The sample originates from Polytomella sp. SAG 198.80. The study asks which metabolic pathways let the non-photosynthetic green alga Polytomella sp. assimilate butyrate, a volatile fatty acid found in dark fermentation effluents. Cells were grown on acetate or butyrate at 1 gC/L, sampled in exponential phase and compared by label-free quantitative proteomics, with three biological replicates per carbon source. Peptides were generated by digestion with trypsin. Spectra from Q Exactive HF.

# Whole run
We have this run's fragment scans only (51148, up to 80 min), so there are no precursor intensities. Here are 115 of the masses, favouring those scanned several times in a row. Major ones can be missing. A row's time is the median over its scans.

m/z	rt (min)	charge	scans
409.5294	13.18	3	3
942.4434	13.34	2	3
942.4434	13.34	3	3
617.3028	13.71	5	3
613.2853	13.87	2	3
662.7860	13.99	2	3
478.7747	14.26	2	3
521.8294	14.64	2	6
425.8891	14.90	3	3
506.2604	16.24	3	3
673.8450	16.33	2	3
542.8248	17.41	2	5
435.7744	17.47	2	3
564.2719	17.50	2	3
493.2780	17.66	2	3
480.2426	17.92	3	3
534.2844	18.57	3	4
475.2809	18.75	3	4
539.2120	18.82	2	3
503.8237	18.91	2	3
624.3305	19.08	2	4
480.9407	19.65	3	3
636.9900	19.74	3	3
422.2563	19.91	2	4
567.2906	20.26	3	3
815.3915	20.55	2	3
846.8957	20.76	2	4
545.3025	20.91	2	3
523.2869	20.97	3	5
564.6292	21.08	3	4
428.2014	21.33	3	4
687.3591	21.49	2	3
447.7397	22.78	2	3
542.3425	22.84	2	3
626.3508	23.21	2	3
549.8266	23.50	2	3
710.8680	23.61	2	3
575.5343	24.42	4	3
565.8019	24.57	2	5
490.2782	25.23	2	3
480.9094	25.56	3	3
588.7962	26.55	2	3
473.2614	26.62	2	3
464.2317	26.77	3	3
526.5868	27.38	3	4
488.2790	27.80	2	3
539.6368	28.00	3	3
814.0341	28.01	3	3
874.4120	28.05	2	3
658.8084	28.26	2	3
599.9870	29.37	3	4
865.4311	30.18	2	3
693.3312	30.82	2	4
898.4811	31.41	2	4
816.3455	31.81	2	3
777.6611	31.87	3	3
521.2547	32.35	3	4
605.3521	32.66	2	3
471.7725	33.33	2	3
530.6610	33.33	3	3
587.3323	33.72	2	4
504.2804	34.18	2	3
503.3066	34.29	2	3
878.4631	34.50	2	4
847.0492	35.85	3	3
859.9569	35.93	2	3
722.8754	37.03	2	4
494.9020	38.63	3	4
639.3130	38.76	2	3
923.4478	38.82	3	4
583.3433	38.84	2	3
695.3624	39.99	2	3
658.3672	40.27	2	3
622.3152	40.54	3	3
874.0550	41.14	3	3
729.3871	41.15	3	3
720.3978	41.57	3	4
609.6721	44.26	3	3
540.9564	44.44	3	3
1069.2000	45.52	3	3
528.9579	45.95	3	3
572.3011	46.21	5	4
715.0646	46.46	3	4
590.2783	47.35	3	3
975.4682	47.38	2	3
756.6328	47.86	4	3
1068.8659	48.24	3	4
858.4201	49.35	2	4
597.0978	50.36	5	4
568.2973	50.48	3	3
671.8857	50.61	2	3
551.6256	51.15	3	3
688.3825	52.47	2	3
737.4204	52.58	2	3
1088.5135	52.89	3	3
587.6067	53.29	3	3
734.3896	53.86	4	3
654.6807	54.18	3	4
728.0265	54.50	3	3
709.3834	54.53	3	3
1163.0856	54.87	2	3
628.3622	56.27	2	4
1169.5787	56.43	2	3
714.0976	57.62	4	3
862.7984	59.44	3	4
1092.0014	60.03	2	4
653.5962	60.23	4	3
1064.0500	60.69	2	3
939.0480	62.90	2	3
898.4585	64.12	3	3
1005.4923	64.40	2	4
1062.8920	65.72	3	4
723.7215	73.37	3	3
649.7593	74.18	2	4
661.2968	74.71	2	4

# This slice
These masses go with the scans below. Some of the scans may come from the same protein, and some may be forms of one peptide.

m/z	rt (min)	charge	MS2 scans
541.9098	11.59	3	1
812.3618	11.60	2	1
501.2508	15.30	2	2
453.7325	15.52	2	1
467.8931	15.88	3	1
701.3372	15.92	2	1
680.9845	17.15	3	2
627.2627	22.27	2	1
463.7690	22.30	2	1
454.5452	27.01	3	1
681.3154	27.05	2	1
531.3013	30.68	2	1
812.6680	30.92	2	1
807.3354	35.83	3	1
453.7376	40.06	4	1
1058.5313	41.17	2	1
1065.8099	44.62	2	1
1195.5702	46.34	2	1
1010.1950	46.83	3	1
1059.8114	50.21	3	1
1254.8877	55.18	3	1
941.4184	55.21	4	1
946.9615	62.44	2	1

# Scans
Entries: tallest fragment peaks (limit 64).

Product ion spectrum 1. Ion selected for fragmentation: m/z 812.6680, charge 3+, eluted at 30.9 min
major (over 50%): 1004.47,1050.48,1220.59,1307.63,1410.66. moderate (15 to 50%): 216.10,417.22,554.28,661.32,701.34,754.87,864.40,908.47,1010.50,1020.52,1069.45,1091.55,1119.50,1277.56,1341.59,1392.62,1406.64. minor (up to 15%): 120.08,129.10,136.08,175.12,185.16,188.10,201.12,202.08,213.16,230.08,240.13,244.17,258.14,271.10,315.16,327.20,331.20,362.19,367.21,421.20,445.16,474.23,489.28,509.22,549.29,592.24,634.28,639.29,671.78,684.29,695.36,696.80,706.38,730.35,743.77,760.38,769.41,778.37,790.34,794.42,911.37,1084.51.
Best hit: NTNDGISM(+15.99)FDGTDGMYFHGGQR
Conf.: 55%
Runners-up: NTNDGISMFDGTDGM(+15.99)YFHGGQR (35%)
The site of the modification is ambiguous.
What each peak is for the leading candidate:
imm(F) 120.08
imm(Y) 136.08
y1 175.12
a2 188.10
b2 216.10
y4 417.22
b4 445.16
y5 554.28
b7-H2O 684.29
y6 701.34
y7 864.40
y16²⁺ 911.37

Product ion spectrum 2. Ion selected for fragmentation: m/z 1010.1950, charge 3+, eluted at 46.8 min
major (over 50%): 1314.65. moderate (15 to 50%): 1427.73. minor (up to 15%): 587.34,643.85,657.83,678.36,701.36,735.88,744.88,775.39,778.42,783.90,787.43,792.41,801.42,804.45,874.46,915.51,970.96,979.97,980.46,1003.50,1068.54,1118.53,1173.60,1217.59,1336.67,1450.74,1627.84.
Best hit: KPEVSFVKEEVESILPVDESAEAEVIR
Conf.: 90%
Runners-up: n/a
What each peak is:
y12²⁺ 657.83
b12²⁺ 701.36
b13-H2O²⁺ 735.88
b13²⁺ 744.88
b7 787.43
b14-H2O²⁺ 792.41
b14²⁺ 801.42
y8 874.46
y9 1003.50
y10 1118.53
b10 1173.60
y11 1217.59
y12 1314.65
y13 1427.73
y26²⁺ 1450.74
y15 1627.84

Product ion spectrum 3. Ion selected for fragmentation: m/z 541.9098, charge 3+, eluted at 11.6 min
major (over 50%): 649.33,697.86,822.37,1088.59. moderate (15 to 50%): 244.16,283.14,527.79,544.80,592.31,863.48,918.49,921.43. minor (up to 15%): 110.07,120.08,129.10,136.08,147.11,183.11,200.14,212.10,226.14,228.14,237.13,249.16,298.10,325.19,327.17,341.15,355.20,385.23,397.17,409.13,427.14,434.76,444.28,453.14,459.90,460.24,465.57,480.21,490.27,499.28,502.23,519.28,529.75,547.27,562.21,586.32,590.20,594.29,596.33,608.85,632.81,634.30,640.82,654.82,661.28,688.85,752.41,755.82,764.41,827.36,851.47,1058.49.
Best hit: IYEC(+57.02)HVGMSSSEPK
Conf.: 99%
Runners-up: n/a
What each peak is:
imm(H) 110.07
y1-H2O 129.10
imm(Y) 136.08
y1 147.11
y2 244.16
a2 249.16
y3-H2O 355.20
int. C(+57.02)HV 397.17
int. EC(+57.02)H-H2O 409.13
int. EC(+57.02)H 427.14
int. YEC(+57.02) 453.14
y4 460.24
y10²⁺ 529.75
y5 547.27
int. YEC(+57.02)H 590.20
y6 634.30
y13²⁺ 755.82
y8 822.37
y9 921.43
y10 1058.49

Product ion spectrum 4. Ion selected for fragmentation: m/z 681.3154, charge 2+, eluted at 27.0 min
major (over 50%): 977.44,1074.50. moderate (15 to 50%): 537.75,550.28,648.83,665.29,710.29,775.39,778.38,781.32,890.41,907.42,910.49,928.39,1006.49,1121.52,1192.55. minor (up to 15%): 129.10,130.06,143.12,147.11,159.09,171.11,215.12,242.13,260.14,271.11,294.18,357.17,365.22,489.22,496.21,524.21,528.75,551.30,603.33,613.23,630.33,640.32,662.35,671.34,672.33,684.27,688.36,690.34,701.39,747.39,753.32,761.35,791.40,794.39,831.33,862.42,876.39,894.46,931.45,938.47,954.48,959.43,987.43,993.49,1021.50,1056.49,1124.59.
Best hit: WTPSDSHWAFK
Conf.: 99%
Runners-up: n/a
What each peak is:
y1-H2O 129.10
y1 147.11
imm(W) 159.09
a2 260.14
y2 294.18
y3 365.22
y8²⁺ 489.22
int. PSDSH 524.21
y9-H2O²⁺ 528.75
y9²⁺ 537.75
y4 551.30
y5 688.36
int. PSDSHW 710.29
y6 775.39
y7 890.41
y8-H2O 959.43
y8 977.44
y9-H2O 1056.49
y9 1074.50
Likely co-fragmented peptide: AVADVEIDFNNR (2+), giving b2 171.11, b4 357.17, y6 778.38, y7 907.42, y8 1006.49, y9 1121.52, y10 1192.55

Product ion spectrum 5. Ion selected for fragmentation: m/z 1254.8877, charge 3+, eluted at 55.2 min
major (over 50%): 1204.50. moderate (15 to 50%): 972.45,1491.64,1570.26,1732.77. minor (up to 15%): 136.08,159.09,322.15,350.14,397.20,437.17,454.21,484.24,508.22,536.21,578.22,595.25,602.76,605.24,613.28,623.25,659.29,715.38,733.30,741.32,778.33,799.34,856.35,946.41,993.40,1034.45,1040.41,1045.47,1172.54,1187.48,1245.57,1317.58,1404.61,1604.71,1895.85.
Best hit: ADYWSPGIESEGEFVEAYGALSSIPNHDGTEC(+57.02)FK
Conf.: 90%
Runners-up: n/a
What each peak is:
imm(Y) 136.08
imm(W) 159.09
b3 350.14
int. PGIE 397.20
y3 454.21
int. PGIES 484.24
a4 508.22
b4 536.21
a5 595.25
y10²⁺ 602.76
b5-H2O 605.24
int. PGIESE 613.28
b5 623.25
y11²⁺ 659.29
y6 741.32
y7 856.35
y8 993.40
y10-NH3 1187.48
y10 1204.50
y11 1317.58
y12 1404.61
y13 1491.64
y14 1604.71
y16 1732.77
y17 1895.85

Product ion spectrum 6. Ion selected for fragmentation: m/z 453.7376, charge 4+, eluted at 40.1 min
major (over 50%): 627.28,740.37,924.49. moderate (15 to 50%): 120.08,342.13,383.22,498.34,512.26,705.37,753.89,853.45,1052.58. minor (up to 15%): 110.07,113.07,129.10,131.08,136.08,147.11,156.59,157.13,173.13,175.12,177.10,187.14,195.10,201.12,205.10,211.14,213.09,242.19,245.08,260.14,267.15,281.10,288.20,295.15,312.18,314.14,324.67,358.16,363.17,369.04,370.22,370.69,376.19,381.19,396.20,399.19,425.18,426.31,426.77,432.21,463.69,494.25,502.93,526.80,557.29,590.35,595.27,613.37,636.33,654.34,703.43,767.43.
Best hit: FGTPDELKALIDEAHR
Conf.: 99%
Runners-up: n/a
What each peak is:
imm(H) 110.07
imm(F) 120.08
y2²⁺ 156.59
y1 175.12
a2 177.10
b2 205.10
int. PD 213.09
int. LK 242.19
int. DE 245.08
y2-NH3 295.15
y2 312.18
y5²⁺ 314.14
int. PDE 342.13
int. DEL 358.16
y6²⁺ 370.69
y3 383.22
int. LKAL 426.31
y4-H2O 494.25
y13³⁺ 502.93
y4 512.26
y9²⁺ 526.80
y5 627.28
int. PDELKA 654.34
y12²⁺ 705.37
y6 740.37
y13²⁺ 753.89
y7 853.45
y8 924.49
y9 1052.58

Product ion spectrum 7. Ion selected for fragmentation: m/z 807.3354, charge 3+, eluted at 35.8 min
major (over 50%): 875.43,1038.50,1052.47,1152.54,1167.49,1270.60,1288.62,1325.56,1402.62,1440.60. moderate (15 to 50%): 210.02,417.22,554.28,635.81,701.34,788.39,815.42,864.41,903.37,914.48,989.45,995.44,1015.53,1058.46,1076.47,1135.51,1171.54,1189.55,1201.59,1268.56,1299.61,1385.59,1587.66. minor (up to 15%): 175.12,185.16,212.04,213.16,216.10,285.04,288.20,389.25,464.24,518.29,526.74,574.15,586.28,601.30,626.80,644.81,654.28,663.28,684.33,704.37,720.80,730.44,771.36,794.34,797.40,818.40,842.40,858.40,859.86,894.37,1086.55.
Best hit: NTNDGISMFDGTDGMYFHGGQR
Conf.: 99%
Runners-up: n/a
What each peak is:
y1 175.12
b2 216.10
y4 417.22
y9²⁺ 526.74
y5 554.28
y12-H2O²⁺ 654.28
y12²⁺ 663.28
y6-NH3 684.33
y6 701.34
y13²⁺ 720.80
y14²⁺ 794.34
y15²⁺ 859.86
y7 864.41
y16-H2O²⁺ 894.37
y16²⁺ 903.37
y8 995.44
y9 1052.47
y10 1167.49
y11 1268.56
y12 1325.56
y13 1440.60
y14 1587.66

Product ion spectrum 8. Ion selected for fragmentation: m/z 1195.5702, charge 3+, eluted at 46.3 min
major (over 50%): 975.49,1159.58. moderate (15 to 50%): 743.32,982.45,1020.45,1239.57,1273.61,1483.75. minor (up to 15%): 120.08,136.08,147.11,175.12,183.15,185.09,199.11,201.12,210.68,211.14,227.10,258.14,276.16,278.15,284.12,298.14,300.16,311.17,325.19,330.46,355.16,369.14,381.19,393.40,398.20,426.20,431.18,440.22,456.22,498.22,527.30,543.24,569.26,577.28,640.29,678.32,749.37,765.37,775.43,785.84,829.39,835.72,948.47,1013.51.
Best hit: EGEALNEDVESPVNSLATEDPLNPSPLSTSVDEK at M+2
Conf.: 90%
Runners-up: n/a
What each peak is:
y1 147.11
int. PL-CO 183.15
int. SP 185.09
int. SL 201.12
int. PL 211.14
y2-H2O 258.14
y2 276.16
int. PVN 311.17
int. PLN 325.19
b4-H2O 369.14
int. SPVN 398.20
int. DVES 431.18
y5 577.28
y6 678.32
b7 743.32
y7 765.37
y9 975.49
y11 1159.58
y12 1273.61
y14 1483.75

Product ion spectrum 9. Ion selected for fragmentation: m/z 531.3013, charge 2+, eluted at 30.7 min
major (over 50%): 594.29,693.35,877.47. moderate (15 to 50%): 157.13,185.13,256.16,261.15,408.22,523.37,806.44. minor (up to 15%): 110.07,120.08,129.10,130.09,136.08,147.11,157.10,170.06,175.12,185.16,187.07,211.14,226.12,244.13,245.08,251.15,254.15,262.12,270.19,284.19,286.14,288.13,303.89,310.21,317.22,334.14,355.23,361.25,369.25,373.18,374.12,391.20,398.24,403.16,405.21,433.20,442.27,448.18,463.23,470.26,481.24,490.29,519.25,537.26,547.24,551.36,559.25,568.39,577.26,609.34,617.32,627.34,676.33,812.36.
Best hit: ALALVGEFNK
Conf.: 99%
Runners-up: n/a
What each peak is:
imm(F) 120.08
y1-H2O 129.10
y1-NH3 130.09
y1 147.11
int. VG 157.10
a2 157.13
b2 185.13
y2-NH3 244.13
b3 256.16
y2 261.15
int. FN 262.12
int. ALV 284.19
int. VGE 286.14
int. GEF 334.14
b4 369.25
y3-NH3 391.20
y3 408.22
int. VGEF 433.20
int. GEFN 448.18
y4-H2O 519.25
y4 537.26
y5-NH3 577.26
y5 594.29
y6-NH3 676.33
y6 693.35
y7 806.44
y8 877.47

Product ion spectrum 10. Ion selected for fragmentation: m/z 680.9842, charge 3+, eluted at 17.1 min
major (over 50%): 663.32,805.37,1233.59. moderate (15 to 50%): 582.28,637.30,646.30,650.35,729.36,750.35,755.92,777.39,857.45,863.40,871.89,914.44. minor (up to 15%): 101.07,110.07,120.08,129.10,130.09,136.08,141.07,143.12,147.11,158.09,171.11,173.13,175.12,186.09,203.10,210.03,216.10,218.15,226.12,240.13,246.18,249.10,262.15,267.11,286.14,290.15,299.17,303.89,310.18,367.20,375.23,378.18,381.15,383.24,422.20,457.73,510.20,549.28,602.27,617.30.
Best hit: NAIDQHEGGFDKFSQGYK
Conf.: 99%
Runners-up: n/a
What each peak is:
imm(Q) 101.07
imm(H) 110.07
imm(F) 120.08
y1-H2O 129.10
y1-NH3 130.09
imm(Y) 136.08
y1 147.11
a2 158.09
b2 186.09
int. SQ 216.10
int. HE-H2O 249.10
int. HE 267.11
b3 299.17
y2 310.18
y3 367.20
int. DQH 381.15
int. DQHE 510.20
y5 582.28
y11²⁺ 617.30
y6 729.36
y13²⁺ 750.35
y14-H2O²⁺ 805.37
y7 857.45
y15²⁺ 871.89
y11 1233.59

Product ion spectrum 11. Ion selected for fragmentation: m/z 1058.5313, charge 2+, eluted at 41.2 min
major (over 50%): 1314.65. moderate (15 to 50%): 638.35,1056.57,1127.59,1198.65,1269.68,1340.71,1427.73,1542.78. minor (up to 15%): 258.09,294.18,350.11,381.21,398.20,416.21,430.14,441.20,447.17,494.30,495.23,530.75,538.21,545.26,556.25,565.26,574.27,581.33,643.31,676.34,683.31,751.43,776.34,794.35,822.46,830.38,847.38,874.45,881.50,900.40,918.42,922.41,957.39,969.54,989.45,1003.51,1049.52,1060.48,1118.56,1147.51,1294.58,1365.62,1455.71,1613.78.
Best hit: EEVESILPVDESAEAEVIR at M+2
Conf.: 40%
Runners-up: n/a
What each peak is:
int. PVDE 441.20
y8 874.45
y9 1003.51
y12 1314.65
y13 1427.73

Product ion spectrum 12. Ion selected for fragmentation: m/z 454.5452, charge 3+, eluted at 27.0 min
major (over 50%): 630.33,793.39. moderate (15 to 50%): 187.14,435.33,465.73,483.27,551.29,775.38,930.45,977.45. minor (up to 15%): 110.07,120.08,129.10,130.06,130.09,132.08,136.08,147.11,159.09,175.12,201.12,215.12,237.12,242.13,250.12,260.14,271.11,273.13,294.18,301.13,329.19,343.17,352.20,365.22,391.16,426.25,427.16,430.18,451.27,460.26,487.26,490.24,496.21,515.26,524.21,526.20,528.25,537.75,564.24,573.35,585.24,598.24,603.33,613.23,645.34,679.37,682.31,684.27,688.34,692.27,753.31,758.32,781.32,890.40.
The same neutral mass as scan 4, at another charge and at about the same time. Shared peaks include that scan's y1, y2, y3, y4, y6, y7, y8 and y9²⁺.
Best hit: WTPSDSHWAFK
Conf.: 99%
Runners-up: n/a
What each peak is:
imm(H) 110.07
imm(F) 120.08
y1-H2O 129.10
y1-NH3 130.09
y1 147.11
imm(W) 159.09
a2 260.14
y2 294.18
y3 365.22
int. SDSH 427.16
int. PSDSH 524.21
int. DSHW 526.20
y9²⁺ 537.75
y4 551.29
y6 775.38
y7 890.40
y8 977.45

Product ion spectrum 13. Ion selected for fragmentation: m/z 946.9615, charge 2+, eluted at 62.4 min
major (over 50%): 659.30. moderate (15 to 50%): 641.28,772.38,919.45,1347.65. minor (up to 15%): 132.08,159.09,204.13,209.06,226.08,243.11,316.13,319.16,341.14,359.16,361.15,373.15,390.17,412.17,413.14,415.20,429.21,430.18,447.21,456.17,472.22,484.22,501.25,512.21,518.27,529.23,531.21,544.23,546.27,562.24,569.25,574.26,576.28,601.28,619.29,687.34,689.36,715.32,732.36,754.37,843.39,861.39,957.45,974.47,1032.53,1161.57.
Best hit: NQFGVWELFLPDQN(+0.98)GK
Conf.: 99%
Runners-up: n/a
What each peak is:
imm(W) 159.09
y2 204.13
b2-NH3 226.08
b2 243.11
int. WE 316.13
y3 319.16
int. PDQ 341.14
b3-NH3 373.15
b3 390.17
int. VWE 415.20
y4-H2O 429.21
int. PDQN(+0.98) 456.17
int. GVWE 472.22
a5 518.27
b5-NH3 529.23
y5-H2O 544.23
b5 546.27
y5 562.24
int. WELF 576.28
y6-H2O 641.28
y6 659.30
b6-NH3 715.32
y7-H2O 754.37
y7 772.38
b7 861.39
y8 919.45
b8-NH3 957.45
b8 974.47
y9 1032.53
y10 1161.57
y11 1347.65

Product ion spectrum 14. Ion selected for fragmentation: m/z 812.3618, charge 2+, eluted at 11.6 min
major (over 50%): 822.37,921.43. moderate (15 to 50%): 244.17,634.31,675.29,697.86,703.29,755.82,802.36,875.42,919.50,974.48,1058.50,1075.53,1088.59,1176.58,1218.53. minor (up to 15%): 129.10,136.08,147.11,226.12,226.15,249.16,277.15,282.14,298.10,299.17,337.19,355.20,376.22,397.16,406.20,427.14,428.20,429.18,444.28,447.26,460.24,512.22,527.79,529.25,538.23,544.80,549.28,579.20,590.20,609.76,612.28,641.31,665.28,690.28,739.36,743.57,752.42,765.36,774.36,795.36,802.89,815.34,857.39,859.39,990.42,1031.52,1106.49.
Same neutral mass as scan 3, at another charge and at about the same time. The peaks in common include scan 3's y1, y2, y4, y6, y8, y9, y10 and y13²⁺.
Best hit: IYEC(+57.02)HVGMSSSEPK
Conf.: 99%
Runners-up: n/a
What each peak is:
y1-H2O 129.10
imm(Y) 136.08
y1 147.11
y2-H2O 226.15
y2 244.17
a2 249.16
b2 277.15
int. C(+57.02)H 298.10
y3-H2O 355.20
int. C(+57.02)HV 397.16
b3 406.20
int. EC(+57.02)H 427.14
y4 460.24
int. YEC(+57.02)H 590.20
y11²⁺ 609.76
y6 634.31
y12-H2O²⁺ 665.28
a5 675.29
b5 703.29
y13²⁺ 755.82
a6 774.36
b6 802.36
y8 822.37
b7 859.39
y9 921.43
b8 990.42
y10 1058.50
y11 1218.53

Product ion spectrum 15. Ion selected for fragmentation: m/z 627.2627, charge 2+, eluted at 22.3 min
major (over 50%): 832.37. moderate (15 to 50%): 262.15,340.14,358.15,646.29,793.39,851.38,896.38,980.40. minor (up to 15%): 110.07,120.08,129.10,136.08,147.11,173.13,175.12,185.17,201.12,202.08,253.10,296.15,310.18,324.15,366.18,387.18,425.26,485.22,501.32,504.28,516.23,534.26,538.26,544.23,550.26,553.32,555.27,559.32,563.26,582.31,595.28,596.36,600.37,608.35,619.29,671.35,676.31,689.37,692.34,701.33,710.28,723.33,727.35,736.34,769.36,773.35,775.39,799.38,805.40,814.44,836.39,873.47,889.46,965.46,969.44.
Best hit: GYHWM(+15.99)WDSR
Conf.: 99%
Runners-up: n/a
What each peak is:
imm(H) 110.07
imm(Y) 136.08
y1 175.12
y2 262.15
b3-H2O 340.14
b3 358.15
a4 516.23
b4 544.23
y4 563.26
y5-CH4SO 646.29
y6-CH4SO 832.37
y6 896.38

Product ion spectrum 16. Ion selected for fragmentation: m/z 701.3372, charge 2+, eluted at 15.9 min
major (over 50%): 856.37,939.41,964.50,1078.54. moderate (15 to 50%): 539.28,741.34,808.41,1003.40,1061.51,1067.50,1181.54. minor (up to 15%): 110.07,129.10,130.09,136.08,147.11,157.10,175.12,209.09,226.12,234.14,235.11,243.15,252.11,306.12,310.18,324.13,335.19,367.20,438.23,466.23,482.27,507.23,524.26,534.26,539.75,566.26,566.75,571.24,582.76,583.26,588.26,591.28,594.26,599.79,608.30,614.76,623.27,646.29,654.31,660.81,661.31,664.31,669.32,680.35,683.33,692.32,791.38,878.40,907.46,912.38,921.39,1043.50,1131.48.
Best hit: GEHNGVQGVWYR
Conf.: 99%
Runners-up: n/a
What each peak is:
imm(H) 110.07
imm(Y) 136.08
y1 175.12
b3-H2O 306.12
b3 324.13
y3-NH3 507.23
y3 524.26
b6 594.26
y10-NH3²⁺ 599.79
y10²⁺ 608.30
y11-NH3²⁺ 664.31
y5 680.35
y6-NH3 791.38
y6 808.41
b9 878.40
y7 907.46
y8 964.50
y9-NH3 1061.51
y9 1078.54

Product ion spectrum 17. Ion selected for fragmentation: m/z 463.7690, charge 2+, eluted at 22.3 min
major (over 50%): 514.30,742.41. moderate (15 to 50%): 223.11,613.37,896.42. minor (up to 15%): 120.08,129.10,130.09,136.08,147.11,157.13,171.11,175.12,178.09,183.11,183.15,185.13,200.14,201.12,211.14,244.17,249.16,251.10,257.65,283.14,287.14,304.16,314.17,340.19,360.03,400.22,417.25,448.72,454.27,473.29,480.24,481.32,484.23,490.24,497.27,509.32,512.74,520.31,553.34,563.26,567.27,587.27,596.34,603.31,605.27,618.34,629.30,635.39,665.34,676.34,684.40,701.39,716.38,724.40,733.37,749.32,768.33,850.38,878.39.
Best hit: ALEVPLER
Conf.: 99%
Runners-up: n/a
What each peak is:
a2 157.13
y1 175.12
int. PL-CO 183.15
b2 185.13
int. PL 211.14
y4²⁺ 257.65
y2-NH3 287.14
y2 304.16
b3 314.17
int. PLE 340.19
y3-NH3 400.22
y3 417.25
y4-NH3 497.27
y4 514.30
y5-NH3 596.34
y5 613.37
y6-H2O 724.40
y6 742.41

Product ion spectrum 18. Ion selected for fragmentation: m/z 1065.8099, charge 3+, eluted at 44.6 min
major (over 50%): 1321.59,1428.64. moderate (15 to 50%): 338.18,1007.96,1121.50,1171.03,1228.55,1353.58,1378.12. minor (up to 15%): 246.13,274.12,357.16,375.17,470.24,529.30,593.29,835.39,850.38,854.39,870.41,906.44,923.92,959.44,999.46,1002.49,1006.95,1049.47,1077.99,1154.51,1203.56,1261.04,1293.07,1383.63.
Best hit: C(+57.02)ITIGEDVSGM(+15.99)PAFC(+57.02)RPWTEGGVGFDYR at M+2
Conf.: 90%
Runners-up: n/a
What each peak is:
a2 246.13
b2 274.12
y2 338.18
b3-H2O 357.16
b3 375.17
b4-H2O 470.24
y14²⁺ 850.38
y8 870.41
y15²⁺ 923.92
y16²⁺ 959.44
y9 999.46
y17²⁺ 1007.96
y24-CH4SO²⁺ 1321.59
y24²⁺ 1353.58
y12 1383.63
b26²⁺ 1428.64

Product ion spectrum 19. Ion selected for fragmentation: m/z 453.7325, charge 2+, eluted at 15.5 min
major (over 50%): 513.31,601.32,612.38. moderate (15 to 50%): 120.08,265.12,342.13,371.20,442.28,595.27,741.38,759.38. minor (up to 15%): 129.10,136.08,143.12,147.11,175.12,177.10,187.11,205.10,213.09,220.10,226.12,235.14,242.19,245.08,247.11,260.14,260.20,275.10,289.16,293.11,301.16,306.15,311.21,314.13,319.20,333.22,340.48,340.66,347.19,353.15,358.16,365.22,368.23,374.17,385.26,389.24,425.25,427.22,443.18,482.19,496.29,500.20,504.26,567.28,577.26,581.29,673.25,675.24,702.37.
Against scan 6, the neutral mass is about 905.47 Da lighter. Shared peaks include scan 6's b2. Shifted by that mass, divided by the ion's charge: that scan's y9 to 147.11 (y1 here), y13²⁺ to 301.16 (y5²⁺ here).
Best hit: FGTPDELK
Conf.: 99%
Runners-up: n/a
What each peak is:
imm(F) 120.08
y1-H2O 129.10
y1 147.11
a2 177.10
b2 205.10
y2-H2O 242.19
y2 260.20
y5²⁺ 301.16
b3 306.15
int. TPD 314.13
int. PDE 342.13
int. DEL 358.16
y3 389.24
int. TPDE 443.18
y4 504.26
y5 601.32
y6 702.37
y7-H2O 741.38
y7 759.38
Likely co-fragmented peptide: EYVAGPLR (2+), giving y1 175.12, b2 293.11, y3 385.26, y4 442.28, y5 513.31, y6 612.38

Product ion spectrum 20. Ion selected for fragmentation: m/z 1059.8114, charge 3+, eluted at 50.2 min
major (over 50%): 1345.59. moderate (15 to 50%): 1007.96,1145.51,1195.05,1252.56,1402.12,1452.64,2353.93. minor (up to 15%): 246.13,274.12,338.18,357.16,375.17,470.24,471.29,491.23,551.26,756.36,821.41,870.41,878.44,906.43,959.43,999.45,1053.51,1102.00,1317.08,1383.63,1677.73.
Best hit: C(+57.02)ITIGEDVSGMPAFC(+57.02)RPWTEGGVGFDYR
Conf.: 99%
Runners-up: n/a
What each peak is:
a2 246.13
b2 274.12
y2 338.18
b3-H2O 357.16
b3 375.17
b4-H2O 470.24
y9-H2O²⁺ 491.23
y6 756.36
y8 870.41
y16²⁺ 959.43
y9 999.45
y17²⁺ 1007.96
y19²⁺ 1102.00
y20²⁺ 1145.51
y21²⁺ 1195.05
y22²⁺ 1252.56
y23²⁺ 1317.08
y24²⁺ 1345.59
y12 1383.63
y25²⁺ 1402.12
y26²⁺ 1452.64

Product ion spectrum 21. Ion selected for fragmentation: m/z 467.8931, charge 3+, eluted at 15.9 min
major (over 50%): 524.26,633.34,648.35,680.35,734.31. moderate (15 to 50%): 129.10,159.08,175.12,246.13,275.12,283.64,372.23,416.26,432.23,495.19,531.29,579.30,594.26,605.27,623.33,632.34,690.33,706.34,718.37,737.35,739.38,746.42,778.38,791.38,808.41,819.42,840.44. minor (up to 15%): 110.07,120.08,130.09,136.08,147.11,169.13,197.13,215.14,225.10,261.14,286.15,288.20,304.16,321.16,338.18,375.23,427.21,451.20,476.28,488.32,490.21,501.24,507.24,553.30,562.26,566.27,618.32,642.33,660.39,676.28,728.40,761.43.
Same neutral mass as scan 16, at another charge and at about the same time. Recurring here: that scan's b6, y1, y3, y5 and y6.
Best hit: GEHNGVQGVWYR
Conf.: 99%
Runners-up: n/a
What each peak is:
imm(H) 110.07
imm(Y) 136.08
y1 175.12
y2-NH3 321.16
y2 338.18
b5 495.19
y3 524.26
a6 566.27
b6 594.26
y4 623.33
y5 680.35
y6-NH3 791.38
y6 808.41

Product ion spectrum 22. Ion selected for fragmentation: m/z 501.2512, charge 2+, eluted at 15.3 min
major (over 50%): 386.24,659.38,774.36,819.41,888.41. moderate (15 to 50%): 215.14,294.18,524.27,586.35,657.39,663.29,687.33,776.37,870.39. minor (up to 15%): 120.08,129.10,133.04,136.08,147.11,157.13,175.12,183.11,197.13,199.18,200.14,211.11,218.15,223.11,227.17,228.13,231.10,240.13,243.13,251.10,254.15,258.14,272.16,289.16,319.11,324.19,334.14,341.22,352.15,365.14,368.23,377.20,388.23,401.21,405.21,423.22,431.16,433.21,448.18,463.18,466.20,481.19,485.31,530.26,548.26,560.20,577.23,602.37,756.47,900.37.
Best hit: INSYTEFK
Conf.: 99%
Runners-up: n/a
What each peak is:
imm(F) 120.08
y1-H2O 129.10
imm(Y) 136.08
y1 147.11
a2 200.14
b2-NH3 211.11
b2 228.13
y2 294.18
int. SYT-H2O 334.14
int. SYT 352.15
int. NSY 365.14
y3-H2O 405.21
y3 423.22
int. NSYT 466.20
int. SYTE 481.19
y4 524.27
y5 687.33
y6 774.36
y7 888.41
Likely co-fragmented peptide: ELVATVPAAK (2+), giving y2 218.15, b2 243.13, y4 386.24, y5 485.31, y6 586.35, y7 657.39, y8 756.47

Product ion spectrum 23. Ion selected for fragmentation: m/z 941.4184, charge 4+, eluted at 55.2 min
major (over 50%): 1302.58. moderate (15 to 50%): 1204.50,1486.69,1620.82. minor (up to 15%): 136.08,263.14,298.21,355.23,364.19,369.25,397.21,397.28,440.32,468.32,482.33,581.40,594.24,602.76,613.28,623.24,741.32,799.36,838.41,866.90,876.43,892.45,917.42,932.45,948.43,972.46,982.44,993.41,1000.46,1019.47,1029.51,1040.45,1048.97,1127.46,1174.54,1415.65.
The same neutral mass as scan 5, in a different charge state and at about the same time. Recurring here: scan 5's b5, y6, y8, y10 and y10²⁺.
Best hit: ADYWSPGIESEGEFVEAYGALSSIPNHDGTEC(+57.02)FK
Conf.: 60%
Runners-up: n/a
What each peak is:
imm(Y) 136.08
int. PGIE 397.21
y10-NH3²⁺ 594.24
y10²⁺ 602.76
int. PGIESE 613.28
b5 623.24
y6 741.32
y16²⁺ 866.90
y17²⁺ 948.43
y8 993.41
y10 1204.50

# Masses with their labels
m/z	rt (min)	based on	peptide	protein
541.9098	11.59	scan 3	IYEC(+57.02)HVGMSSSEPK	1,4-alpha-glucan branching enzyme (A0A7S0YKA0)
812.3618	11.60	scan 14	IYEC(+57.02)HVGMSSSEPK	1,4-alpha-glucan branching enzyme (A0A7S0YKA0)
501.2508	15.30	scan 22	INSYTEFK	1,4-alpha-glucan branching enzyme (A0A7S0YKA0)
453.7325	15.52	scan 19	FGTPDELK	1,4-alpha-glucan branching enzyme (A0A7S0YKA0)
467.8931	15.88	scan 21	GEHNGVQGVWYR	1,4-alpha-glucan branching enzyme (A0A7S0YKA0)
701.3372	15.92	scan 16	GEHNGVQGVWYR	1,4-alpha-glucan branching enzyme (A0A7S0YKA0)
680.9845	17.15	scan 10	NAIDQHEGGFDKFSQGYK	1,4-alpha-glucan branching enzyme (A0A7S0YKA0)
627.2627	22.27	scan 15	GYHWM(+15.99)WDSR	1,4-alpha-glucan branching enzyme (A0A7S0YKA0)
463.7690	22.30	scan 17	ALEVPLER	1,4-alpha-glucan branching enzyme (A0A7S0YKA0)
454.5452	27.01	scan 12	WTPSDSHWAFK	1,4-alpha-glucan branching enzyme (A0A7S0YKA0)
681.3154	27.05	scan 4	WTPSDSHWAFK	1,4-alpha-glucan branching enzyme (A0A7S0YKA0)
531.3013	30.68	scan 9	ALALVGEFNK	1,4-alpha-glucan branching enzyme (A0A7S0YKA0)
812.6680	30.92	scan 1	NTNDGISM(+15.99)FDGTDGMYFHGGQR (site uncertain)	1,4-alpha-glucan branching enzyme (A0A7S0YKA0)
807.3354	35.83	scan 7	NTNDGISMFDGTDGMYFHGGQR	1,4-alpha-glucan branching enzyme (A0A7S0YKA0)
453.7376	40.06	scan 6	FGTPDELKALIDEAHR	1,4-alpha-glucan branching enzyme (A0A7S0YKA0)
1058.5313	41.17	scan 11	EEVESILPVDESAEAEVIR at M+2 (only a guess)	1,4-alpha-glucan branching enzyme (A0A7S0YKA0), if the peptide is right
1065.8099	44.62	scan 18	C(+57.02)ITIGEDVSGM(+15.99)PAFC(+57.02)RPWTEGGVGFDYR at M+2	1,4-alpha-glucan branching enzyme (A0A7S0YKA0)
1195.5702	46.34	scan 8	EGEALNEDVESPVNSLATEDPLNPSPLSTSVDEK at M+2	1,4-alpha-glucan branching enzyme (A0A7S0YKA0)
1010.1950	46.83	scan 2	KPEVSFVKEEVESILPVDESAEAEVIR	1,4-alpha-glucan branching enzyme (A0A7S0YKA0)
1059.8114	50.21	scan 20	C(+57.02)ITIGEDVSGMPAFC(+57.02)RPWTEGGVGFDYR	1,4-alpha-glucan branching enzyme (A0A7S0YKA0)
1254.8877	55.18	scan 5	ADYWSPGIESEGEFVEAYGALSSIPNHDGTEC(+57.02)FK	1,4-alpha-glucan branching enzyme (A0A7S0YKA0)
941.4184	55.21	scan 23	ADYWSPGIESEGEFVEAYGALSSIPNHDGTEC(+57.02)FK (uncertain)	1,4-alpha-glucan branching enzyme (A0A7S0YKA0), if the peptide is right
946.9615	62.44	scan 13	NQFGVWELFLPDQN(+0.98)GK	1,4-alpha-glucan branching enzyme (A0A7S0YKA0)

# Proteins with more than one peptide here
- Scans 1, 2, 3, 4, 5, 6, 7, 8, 9, 10, 12, 13, 14, 15, 16, 17, 18, 19, 20, 21 and 22: 16 peptides of 1,4-alpha-glucan branching enzyme (PPAR00522_LOCUS14959, A0A7S0YKA0, Polytomella parva). These scans cover residues 86-188, 212-229, 236-247, 255-291, 368-389, 432-447, 464-494 and 576-603 of its 911 residues. Scans 11 and 23 may belong here too.